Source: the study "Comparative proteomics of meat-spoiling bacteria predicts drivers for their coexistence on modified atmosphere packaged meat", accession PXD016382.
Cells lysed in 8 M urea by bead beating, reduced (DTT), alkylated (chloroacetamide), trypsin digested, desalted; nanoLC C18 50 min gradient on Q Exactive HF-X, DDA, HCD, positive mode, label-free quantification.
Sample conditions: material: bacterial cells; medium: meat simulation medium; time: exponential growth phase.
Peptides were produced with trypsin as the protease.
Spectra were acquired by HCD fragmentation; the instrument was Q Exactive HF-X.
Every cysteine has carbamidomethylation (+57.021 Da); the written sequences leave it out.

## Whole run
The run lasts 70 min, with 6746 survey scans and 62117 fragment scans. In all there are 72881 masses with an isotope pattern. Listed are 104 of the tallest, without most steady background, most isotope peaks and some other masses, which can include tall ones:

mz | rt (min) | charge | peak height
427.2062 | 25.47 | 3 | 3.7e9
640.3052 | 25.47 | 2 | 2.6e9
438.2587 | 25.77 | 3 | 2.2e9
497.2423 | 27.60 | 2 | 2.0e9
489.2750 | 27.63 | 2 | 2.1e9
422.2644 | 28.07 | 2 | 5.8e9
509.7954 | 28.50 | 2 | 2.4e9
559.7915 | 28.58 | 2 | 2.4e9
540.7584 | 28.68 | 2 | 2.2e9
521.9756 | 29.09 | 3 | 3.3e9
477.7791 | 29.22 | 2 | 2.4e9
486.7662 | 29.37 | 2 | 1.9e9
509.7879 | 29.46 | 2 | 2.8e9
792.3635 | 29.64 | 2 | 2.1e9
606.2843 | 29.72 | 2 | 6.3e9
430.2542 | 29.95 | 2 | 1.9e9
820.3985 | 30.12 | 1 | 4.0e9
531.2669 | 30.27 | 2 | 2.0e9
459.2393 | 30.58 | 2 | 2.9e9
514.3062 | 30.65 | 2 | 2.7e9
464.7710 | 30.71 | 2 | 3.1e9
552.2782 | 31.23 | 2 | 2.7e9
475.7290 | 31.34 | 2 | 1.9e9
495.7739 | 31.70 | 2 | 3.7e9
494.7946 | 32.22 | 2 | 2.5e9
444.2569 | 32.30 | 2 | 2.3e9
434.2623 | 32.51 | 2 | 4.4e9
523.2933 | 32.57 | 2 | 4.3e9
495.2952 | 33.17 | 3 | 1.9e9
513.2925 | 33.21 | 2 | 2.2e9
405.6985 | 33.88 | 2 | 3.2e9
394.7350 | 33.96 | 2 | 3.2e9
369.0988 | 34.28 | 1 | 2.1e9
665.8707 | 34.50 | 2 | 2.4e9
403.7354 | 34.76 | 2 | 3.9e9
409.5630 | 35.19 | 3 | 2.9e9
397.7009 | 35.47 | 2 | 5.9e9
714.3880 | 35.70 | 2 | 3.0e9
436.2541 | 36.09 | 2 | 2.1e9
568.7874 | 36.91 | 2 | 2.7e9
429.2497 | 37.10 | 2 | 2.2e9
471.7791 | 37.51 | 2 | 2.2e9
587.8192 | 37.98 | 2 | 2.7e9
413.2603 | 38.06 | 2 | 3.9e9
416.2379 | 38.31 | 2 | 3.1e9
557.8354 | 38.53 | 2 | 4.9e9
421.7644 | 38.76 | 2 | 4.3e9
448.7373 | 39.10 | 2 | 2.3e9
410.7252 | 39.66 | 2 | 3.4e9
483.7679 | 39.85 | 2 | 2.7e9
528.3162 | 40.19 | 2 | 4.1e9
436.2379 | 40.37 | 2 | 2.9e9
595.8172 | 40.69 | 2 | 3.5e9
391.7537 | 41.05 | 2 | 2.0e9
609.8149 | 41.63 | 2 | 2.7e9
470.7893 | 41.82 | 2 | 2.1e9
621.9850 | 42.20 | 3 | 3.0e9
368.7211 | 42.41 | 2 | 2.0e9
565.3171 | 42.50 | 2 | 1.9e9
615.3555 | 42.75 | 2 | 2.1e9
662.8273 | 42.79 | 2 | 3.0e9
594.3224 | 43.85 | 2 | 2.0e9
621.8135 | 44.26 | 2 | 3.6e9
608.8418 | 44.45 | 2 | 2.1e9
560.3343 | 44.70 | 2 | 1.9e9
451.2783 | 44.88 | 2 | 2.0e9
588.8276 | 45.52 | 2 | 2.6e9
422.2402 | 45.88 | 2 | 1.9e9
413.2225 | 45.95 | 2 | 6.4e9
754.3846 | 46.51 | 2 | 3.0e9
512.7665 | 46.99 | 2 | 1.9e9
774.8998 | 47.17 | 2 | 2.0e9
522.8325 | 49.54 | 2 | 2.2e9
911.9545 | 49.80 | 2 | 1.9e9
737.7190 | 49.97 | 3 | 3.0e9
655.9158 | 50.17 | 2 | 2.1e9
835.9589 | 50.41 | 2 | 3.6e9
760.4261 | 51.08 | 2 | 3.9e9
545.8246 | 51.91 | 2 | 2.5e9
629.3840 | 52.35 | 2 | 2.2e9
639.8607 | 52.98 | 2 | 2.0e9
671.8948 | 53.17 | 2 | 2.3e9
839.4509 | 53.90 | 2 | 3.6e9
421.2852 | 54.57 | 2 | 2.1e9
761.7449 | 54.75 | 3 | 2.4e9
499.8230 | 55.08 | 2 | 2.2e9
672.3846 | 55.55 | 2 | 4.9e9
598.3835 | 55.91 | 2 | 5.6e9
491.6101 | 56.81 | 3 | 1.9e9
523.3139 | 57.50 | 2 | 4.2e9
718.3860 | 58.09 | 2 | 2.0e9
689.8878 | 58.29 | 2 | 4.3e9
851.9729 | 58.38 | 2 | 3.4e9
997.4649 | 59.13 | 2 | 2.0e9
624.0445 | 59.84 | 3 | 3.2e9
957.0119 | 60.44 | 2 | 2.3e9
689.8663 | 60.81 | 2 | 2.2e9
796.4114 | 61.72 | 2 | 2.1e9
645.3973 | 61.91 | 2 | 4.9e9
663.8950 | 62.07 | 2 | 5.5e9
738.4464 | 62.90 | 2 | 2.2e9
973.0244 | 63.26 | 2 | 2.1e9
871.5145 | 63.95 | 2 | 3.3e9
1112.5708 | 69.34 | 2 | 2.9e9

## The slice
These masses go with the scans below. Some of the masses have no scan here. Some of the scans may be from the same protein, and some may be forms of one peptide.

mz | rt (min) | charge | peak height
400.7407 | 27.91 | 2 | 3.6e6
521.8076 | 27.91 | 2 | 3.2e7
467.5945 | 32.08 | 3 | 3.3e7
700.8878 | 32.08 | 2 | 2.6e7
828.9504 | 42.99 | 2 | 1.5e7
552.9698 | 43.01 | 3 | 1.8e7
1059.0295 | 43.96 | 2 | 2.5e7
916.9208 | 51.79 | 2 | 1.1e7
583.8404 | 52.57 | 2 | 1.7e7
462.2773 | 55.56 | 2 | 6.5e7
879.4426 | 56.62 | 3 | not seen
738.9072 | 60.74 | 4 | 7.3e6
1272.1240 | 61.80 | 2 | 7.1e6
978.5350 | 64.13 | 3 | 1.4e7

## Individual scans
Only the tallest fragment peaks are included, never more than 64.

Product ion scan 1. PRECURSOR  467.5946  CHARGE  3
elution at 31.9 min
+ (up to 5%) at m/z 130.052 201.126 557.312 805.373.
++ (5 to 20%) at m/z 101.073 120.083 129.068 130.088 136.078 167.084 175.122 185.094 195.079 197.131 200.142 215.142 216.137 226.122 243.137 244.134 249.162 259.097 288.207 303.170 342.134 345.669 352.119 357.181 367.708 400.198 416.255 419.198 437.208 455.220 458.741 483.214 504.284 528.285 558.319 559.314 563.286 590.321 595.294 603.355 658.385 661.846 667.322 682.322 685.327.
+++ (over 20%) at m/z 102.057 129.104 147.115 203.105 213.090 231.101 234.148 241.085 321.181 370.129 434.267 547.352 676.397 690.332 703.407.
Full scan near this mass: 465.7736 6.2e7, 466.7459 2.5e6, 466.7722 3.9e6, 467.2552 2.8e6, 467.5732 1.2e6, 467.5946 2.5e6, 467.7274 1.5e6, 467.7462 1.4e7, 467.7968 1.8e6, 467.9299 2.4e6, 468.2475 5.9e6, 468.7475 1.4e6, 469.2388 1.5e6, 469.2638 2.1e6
Best match: RAGDPSTLVAASQK (80%) or RAGDPSTLVAAQSK (10%)
Source protein: UDP-glucose 4-epimerase (galE, A0A5F0N5P3), if the peptide is right
Ion assignments (best match): 101.073 Q immonium, 129.104 y1-H2O, 130.088 y1-NH3, 147.115 y1, 244.134 y5-NH3 2+, 400.198 b4, 504.284 y5, 603.355 y6, 667.322 b7-H2O

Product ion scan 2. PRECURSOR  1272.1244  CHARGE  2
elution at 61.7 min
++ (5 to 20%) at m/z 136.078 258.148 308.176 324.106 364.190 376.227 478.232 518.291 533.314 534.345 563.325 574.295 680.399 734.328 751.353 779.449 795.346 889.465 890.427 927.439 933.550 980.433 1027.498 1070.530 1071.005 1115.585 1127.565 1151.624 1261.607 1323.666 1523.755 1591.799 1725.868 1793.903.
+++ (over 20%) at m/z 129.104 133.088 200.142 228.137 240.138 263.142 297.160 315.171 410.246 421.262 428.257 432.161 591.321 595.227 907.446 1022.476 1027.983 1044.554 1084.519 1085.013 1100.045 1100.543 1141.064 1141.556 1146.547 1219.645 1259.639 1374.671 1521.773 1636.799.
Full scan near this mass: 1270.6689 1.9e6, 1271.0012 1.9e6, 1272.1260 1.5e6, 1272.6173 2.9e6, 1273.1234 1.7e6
Best match: unassigned

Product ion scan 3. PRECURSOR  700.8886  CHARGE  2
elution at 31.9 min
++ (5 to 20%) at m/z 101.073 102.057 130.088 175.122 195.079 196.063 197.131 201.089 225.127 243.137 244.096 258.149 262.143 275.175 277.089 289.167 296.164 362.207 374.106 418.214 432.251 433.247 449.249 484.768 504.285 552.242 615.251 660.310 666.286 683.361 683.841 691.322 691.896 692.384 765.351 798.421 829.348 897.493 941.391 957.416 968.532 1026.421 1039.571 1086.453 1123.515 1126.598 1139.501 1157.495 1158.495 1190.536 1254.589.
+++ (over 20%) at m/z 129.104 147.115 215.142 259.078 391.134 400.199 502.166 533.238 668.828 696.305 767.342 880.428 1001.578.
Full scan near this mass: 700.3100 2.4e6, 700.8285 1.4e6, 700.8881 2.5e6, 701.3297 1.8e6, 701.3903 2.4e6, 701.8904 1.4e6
Best match: RAGDPSTLVAASQK (99%)
Source protein: UDP-glucose 4-epimerase (galE, A0A5F0N5P3)
Ion assignments: 101.073 Q immonium, 129.104 y1-H2O, 130.088 y1-NH3, 147.115 y1, 244.096 int(AGD), 258.149 y2-NH3, 275.175 y2, 362.207 y3, 400.199 b4, 433.247 y4, 449.249 b9 2+, 484.768 b10 2+, 504.285 y5, 798.421 b8, 897.493 b9, 968.532 b10, 1001.578 y10, 1039.571 b11, 1126.598 b12
Likely also present: ELAEQYNM(+15.99)EEK [z=2] - 243.137 b2, 552.242 y4, 666.286 y5, 829.348 y6, 957.416 y7, 1086.453 y8, 1157.495 y9

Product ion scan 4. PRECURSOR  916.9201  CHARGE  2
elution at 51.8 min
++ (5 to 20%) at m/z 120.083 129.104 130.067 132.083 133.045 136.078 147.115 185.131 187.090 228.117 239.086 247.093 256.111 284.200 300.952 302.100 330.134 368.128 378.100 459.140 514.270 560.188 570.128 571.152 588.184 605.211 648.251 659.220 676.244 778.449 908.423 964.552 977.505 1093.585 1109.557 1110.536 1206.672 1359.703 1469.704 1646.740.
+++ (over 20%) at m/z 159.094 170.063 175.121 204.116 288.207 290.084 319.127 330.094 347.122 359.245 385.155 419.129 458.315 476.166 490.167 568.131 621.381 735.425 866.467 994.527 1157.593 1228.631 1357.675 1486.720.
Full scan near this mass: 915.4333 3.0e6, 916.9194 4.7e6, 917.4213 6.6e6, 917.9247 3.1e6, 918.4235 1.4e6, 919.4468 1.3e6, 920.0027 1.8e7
Best match: WCEEAYQMNYVALR (99%)
Source protein: a variant or close relative of UDP-glucose 4-epimerase (galE, A0A5F0N5P3)
Ion assignments: 133.045 C(cam) immonium, 136.078 Y immonium, 159.094 W immonium, 175.121 y1, 185.131 int(AL), 284.200 int(VAL), 288.207 y2, 290.084 int(CE), 319.127 a2, 330.134 int(EEA), 347.122 b2, 359.245 y3, 419.129 int(CEE), 458.315 y4, 476.166 b3, 490.167 int(CEEA), 605.211 b4, 621.381 y5, 648.251 a5, 676.244 b5, 735.425 y6, 866.467 y7, 977.505 y8-NH3, 994.527 y8, 1157.593 y9, 1228.631 y10, 1357.675 y11, 1469.704 y12-NH3, 1486.720 y12, 1646.740 y13

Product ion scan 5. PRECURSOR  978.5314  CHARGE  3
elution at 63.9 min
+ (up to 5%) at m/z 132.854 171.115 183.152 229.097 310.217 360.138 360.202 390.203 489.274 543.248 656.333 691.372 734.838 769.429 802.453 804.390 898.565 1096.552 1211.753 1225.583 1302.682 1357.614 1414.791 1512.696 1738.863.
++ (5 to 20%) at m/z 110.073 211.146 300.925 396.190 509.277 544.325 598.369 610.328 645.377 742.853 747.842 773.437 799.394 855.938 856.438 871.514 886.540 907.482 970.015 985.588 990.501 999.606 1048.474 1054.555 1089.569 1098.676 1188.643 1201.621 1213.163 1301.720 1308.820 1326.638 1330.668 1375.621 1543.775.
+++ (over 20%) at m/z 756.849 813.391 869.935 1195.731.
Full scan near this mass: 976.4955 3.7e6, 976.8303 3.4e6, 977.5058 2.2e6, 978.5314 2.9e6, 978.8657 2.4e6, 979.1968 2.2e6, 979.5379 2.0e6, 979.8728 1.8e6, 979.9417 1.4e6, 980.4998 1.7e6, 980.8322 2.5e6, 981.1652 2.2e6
Best match: IN(-17.03)GQIGEDHTPETHLIPLVLQTALGQR (50%) or INGQ(-17.03)IGEDHTPETHLIPLVLQTALGQR (20%)
Source protein: UDP-glucose 4-epimerase (galE, A0A5F0N5P3), if the peptide is right
Ion assignments (best match): 110.073 H immonium, 171.115 int(IG), 183.152 int(IP-CO), 211.146 int(IP), 310.217 int(PLV), 360.202 y3, 396.190 b4, 509.277 b5, 544.325 y5, 598.369 y11 2+, 645.377 y6, 747.842 b14-H2O 2+, 756.849 b14 2+, 773.437 y7, 804.390 b15-H2O 2+, 813.391 b15 2+, 869.935 b16 2+, 985.588 y9, 1048.474 b10, 1098.676 y10, 1195.731 y11, 1213.163 y22 2+, 1308.820 y12, 1357.614 b13-H2O, 1375.621 b13, 1512.696 b14, 1738.863 b16

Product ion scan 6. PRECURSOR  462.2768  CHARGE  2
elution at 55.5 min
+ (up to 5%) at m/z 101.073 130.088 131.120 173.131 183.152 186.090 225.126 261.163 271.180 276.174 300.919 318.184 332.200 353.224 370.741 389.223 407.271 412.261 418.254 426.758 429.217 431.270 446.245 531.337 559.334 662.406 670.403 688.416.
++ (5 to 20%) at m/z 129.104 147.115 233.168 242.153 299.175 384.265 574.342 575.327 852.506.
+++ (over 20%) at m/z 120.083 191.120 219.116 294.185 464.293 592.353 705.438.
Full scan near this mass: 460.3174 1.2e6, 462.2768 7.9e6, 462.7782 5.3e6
Best match: AFLQGIFK (99%)
Source protein: UDP-glucose 4-epimerase (galE, A0A5F0N5P3)
Ion assignments: 101.073 Q immonium, 120.083 F immonium, 129.104 y1-H2O, 130.088 y1-NH3, 147.115 y1, 186.090 int(QG), 191.120 a2, 219.116 b2, 233.168 int(FL-CO), 242.153 int(LQ), 261.163 int(FL), 276.174 y2-H2O, 294.185 y2, 299.175 int(LQG), 318.184 int(GIF), 332.200 b3, 353.224 y6 2+, 389.223 int(FLQ), 407.271 y3, 412.261 int(LQGI), 426.758 y7 2+, 446.245 int(FLQG), 464.293 y4, 575.327 y5-NH3, 592.353 y5, 688.416 y6-NH3, 705.438 y6, 852.506 y7

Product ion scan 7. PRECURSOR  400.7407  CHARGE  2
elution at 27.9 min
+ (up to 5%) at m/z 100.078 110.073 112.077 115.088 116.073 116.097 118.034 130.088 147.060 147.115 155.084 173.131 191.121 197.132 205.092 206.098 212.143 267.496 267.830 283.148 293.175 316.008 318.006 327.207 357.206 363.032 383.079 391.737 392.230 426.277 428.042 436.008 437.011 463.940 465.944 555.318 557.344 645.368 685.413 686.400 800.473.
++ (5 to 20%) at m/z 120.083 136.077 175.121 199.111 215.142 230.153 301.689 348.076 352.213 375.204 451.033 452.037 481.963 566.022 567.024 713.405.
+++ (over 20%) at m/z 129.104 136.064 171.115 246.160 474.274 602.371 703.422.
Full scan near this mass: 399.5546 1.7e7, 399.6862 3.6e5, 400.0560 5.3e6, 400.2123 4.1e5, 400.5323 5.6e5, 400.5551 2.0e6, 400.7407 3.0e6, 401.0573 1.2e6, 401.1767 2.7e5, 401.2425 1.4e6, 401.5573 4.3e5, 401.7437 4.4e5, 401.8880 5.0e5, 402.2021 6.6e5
Best match: PTKVEAR (99%)
Source protein: UDP-glucose 4-epimerase (galE, A0A5F0N5P3)
Ion assignments: 171.115 a2, 175.121 y1, 199.111 b2, 212.143 int(TK-H2O), 230.153 int(TK), 246.160 y2, 293.175 y5-NH3 2+, 301.689 y5 2+, 327.207 b3, 352.213 y6 2+, 375.204 y3, 391.737 parent-H2O 2+, 392.230 parent-NH3 2+, 426.277 b4, 474.274 y4, 555.318 b5, 602.371 y5, 685.413 y6-H2O, 686.400 y6-NH3, 703.422 y6, 800.473 parent

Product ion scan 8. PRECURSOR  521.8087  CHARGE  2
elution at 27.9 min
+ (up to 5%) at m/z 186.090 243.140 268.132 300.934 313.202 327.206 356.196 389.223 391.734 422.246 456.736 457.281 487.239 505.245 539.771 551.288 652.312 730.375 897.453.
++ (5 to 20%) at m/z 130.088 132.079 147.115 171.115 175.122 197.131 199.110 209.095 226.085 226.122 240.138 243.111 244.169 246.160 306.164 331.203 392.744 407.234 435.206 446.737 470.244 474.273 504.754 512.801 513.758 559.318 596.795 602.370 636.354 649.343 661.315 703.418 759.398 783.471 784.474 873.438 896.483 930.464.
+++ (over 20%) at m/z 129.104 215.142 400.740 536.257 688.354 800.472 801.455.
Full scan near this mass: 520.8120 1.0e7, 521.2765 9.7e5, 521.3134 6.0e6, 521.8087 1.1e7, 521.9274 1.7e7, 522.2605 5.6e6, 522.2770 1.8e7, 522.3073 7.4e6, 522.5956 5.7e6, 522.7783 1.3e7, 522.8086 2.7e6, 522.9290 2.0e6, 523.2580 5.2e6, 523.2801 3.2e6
Against scan 7, the neutral mass is about 242.14 Da heavier. The two peak together, so the shorter may have broken off the longer in the ion source. Shared peaks include scan 7's y1, y2, y4, y5 and y6.
Best match: EIPTKVEAR (90%)
Source protein: UDP-glucose 4-epimerase (galE, A0A5F0N5P3)
Ion assignments: 175.122 y1, 215.142 a2, 243.140 b2, 246.160 y2, 327.206 int(PTK), 391.734 y7-H2O 2+, 400.740 y7 2+, 457.281 y8 2+, 474.273 y4, 512.801 parent-H2O 2+, 602.370 y5, 703.418 y6, 800.472 y7
Likely also present: NQLHEAGFK [z=2] - 147.115 y1, 243.111 b2, 356.196 b3, 422.246 y4, 551.288 y5, 688.354 y6

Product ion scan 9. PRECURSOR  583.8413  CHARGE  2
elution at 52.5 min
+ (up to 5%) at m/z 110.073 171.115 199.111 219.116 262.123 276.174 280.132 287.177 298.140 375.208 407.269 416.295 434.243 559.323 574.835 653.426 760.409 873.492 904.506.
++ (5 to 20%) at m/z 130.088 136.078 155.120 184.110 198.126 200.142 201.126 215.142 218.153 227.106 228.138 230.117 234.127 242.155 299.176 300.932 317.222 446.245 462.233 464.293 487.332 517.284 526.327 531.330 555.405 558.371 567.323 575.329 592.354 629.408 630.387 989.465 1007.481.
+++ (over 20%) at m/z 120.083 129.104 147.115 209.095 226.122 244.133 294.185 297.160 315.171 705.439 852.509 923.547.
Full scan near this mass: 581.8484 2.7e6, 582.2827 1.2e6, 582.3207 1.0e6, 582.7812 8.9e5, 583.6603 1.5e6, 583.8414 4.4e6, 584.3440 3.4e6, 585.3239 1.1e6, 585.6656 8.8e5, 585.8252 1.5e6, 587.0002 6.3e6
Compared with scan 6, this peptide measures about 243.13 Da heavier. The peaks in common include scan 6's y1, y2, y3, y4, y5, y6 and y7. Moved by the same mass: that scan's b3 to 575.329 (b5 here).
Best match: DKAFLQGIFK (99%)
Source protein: UDP-glucose 4-epimerase (galE, A0A5F0N5P3)
Ion assignments: 120.083 F immonium, 129.104 y1-H2O, 130.088 y1-NH3, 147.115 y1, 171.115 int(GI), 200.142 int(KA), 219.116 int(AF), 226.122 b2-H2O, 227.106 b2-NH3, 242.155 int(LQ), 244.133 b2, 276.174 y2-H2O, 287.177 a3, 294.185 y2, 297.160 b3-H2O, 298.140 b3-NH3, 299.176 int(LQG), 315.171 b3, 407.269 y3, 446.245 int(FLQG), 464.293 y4, 526.327 y9 2+, 574.835 parent-H2O 2+, 575.329 b5, 592.354 y5, 705.439 y6, 760.409 b7, 852.509 y7, 873.492 b8, 923.547 y8

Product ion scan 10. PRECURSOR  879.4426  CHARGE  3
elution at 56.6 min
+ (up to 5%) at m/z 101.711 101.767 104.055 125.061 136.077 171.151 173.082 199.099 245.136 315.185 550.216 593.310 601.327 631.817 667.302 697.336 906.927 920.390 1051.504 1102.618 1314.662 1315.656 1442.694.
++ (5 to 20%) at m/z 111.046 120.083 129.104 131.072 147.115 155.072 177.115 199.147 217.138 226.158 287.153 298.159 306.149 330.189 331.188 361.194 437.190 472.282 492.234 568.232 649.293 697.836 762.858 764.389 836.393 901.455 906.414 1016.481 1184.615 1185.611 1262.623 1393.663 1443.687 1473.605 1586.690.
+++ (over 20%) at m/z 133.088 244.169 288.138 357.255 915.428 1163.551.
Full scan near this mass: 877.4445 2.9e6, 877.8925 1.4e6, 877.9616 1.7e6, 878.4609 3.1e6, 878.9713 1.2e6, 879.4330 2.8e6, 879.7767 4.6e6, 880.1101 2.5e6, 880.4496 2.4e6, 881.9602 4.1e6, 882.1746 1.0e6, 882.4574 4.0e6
Best match: unknown

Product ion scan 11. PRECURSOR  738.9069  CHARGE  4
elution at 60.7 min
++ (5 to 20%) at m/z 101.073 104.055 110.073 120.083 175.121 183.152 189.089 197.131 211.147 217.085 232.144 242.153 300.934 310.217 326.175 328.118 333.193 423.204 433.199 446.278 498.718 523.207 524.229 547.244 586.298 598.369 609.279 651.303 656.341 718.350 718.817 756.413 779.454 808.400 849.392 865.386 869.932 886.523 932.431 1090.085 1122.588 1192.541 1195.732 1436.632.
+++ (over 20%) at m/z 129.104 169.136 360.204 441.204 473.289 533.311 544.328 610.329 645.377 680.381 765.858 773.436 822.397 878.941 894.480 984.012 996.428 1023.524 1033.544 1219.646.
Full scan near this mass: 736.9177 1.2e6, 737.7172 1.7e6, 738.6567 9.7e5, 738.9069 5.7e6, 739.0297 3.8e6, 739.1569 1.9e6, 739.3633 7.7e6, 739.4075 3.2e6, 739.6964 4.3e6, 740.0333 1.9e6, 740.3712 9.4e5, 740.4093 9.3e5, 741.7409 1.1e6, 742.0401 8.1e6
Best match: IN(+0.98)GQIGEDHTPETHLIPLVLQTALGQR with an M+1 precursor (90%)
Source protein: UDP-glucose 4-epimerase (galE, A0A5F0N5P3)
Ion assignments: 101.073 Q immonium, 110.073 H immonium, 175.121 y1, 242.153 int(ALG), 310.217 int(PLV), 360.204 y3, 473.289 y4, 544.328 y5, 586.298 b16 3+, 598.369 y11 2+, 645.377 y6, 656.341 b18 3+, 756.413 y7-NH3, 765.858 b14 2+, 773.436 y7, 822.397 b15 2+, 869.932 b16-H2O 2+, 878.941 b16 2+, 886.523 y8, 984.012 b18 2+, 1033.544 b19 2+, 1090.085 b20 2+, 1195.732 y11

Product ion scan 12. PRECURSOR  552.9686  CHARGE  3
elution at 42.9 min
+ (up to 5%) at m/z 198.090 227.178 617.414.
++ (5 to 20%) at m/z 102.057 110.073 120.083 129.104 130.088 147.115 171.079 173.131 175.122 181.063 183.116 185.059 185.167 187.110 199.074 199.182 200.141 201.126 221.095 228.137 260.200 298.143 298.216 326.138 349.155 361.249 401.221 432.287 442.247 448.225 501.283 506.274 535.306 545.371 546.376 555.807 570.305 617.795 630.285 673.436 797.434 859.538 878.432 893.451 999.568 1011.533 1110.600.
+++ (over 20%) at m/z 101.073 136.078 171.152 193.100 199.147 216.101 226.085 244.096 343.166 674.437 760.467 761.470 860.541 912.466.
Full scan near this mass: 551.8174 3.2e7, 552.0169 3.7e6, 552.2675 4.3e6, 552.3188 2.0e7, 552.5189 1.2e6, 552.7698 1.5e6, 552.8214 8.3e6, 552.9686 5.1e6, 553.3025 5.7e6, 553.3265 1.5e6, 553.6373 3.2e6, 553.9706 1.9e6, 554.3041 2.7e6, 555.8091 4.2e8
Best match: GYQVVVVDNLQTGHK (99%)
Source protein: UDP-glucose 4-epimerase (galE, A0A5F0N5P3)
Ion assignments: 101.073 Q immonium, 110.073 H immonium, 129.104 y1-H2O, 130.088 y1-NH3, 136.078 Y immonium, 147.115 y1, 193.100 a2, 221.095 b2, 298.216 int(VVV), 349.155 b3, 442.247 y4, 448.225 b4, 506.274 y9 2+, 555.807 y10 2+, 570.305 y5, 797.434 y7, 912.466 y8, 1011.533 y9, 1110.600 y10
Likely also present: NEVSGAIATLK [z=2] - 244.096 b2, 260.200 y2, 343.166 b3, 361.249 y3, 432.287 y4, 545.371 y5, 673.436 y7, 760.467 y8, 859.538 y9

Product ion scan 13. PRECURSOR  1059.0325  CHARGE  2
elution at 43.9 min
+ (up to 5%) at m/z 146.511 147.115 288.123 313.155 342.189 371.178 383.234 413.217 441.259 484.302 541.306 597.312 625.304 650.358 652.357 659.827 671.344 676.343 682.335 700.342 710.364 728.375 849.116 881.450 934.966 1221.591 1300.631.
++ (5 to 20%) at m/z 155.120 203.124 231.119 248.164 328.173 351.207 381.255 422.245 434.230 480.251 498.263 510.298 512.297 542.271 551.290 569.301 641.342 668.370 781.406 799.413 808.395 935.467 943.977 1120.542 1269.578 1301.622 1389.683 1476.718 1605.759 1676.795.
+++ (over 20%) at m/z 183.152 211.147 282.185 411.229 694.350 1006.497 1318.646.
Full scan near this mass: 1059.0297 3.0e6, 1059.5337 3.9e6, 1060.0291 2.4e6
Best match: VMPIAESAPTNPTNPYGETK (99%)
Source protein: UDP-glucose 4-epimerase (galE, A0A5F0N5P3)
Ion assignments: 147.115 y1, 183.152 int(PI-CO), 203.124 a2, 211.147 int(PI), 231.119 b2, 248.164 y2, 282.185 int(PIA), 288.123 int(AES), 313.155 int(PTN), 328.173 b3, 342.189 int(MPI), 411.229 int(PIAE), 434.230 y4, 441.259 b4, 484.302 a5, 498.263 int(PIAES), 512.297 b5, 569.301 int(PIAESA), 625.304 int(PTNPTN), 641.342 b6, 659.827 y12 2+, 676.343 y6-H2O, 694.350 y6, 710.364 b7-H2O, 728.375 b7, 781.406 b8-H2O, 799.413 b8, 808.395 y7, 934.966 y18-H2O 2+, 935.467 y18-NH3 2+, 943.977 y18 2+, 1006.497 y9, 1120.542 y10, 1221.591 y11, 1300.631 y12-H2O, 1301.622 y12-NH3, 1318.646 y12, 1389.683 y13, 1476.718 y14, 1605.759 y15, 1676.795 y16

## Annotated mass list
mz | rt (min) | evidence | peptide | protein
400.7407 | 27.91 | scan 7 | PTKVEAR | galE
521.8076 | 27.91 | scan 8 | EIPTKVEAR | galE
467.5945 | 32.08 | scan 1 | RAGDPSTLVAASQK (uncertain) | galE, if the peptide is right
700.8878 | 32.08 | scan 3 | RAGDPSTLVAASQK | galE
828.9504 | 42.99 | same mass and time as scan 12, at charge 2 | GYQVVVVDNLQTGHK | galE
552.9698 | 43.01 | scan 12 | GYQVVVVDNLQTGHK | galE
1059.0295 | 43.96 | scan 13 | VMPIAESAPTNPTNPYGETK | galE
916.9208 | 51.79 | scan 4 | WCEEAYQMNYVALR | a variant or close relative of galE
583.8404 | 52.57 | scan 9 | DKAFLQGIFK | galE
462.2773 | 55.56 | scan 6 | AFLQGIFK | galE
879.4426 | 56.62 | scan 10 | unassigned | -
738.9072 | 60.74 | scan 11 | IN(+0.98)GQIGEDHTPETHLIPLVLQTALGQR with an M+1 precursor | galE
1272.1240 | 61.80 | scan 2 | unassigned | -
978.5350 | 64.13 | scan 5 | IN(-17.03)GQIGEDHTPETHLIPLVLQTALGQR (uncertain) | galE, if the peptide is right

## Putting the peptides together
- Scans 3, 4, 6, 7, 8, 9, 11, 12 and 13: 9 peptides of UDP-glucose 4-epimerase (galE, A0A5F0N5P3) or of its close relatives. Scans 1 and 5 may belong here too.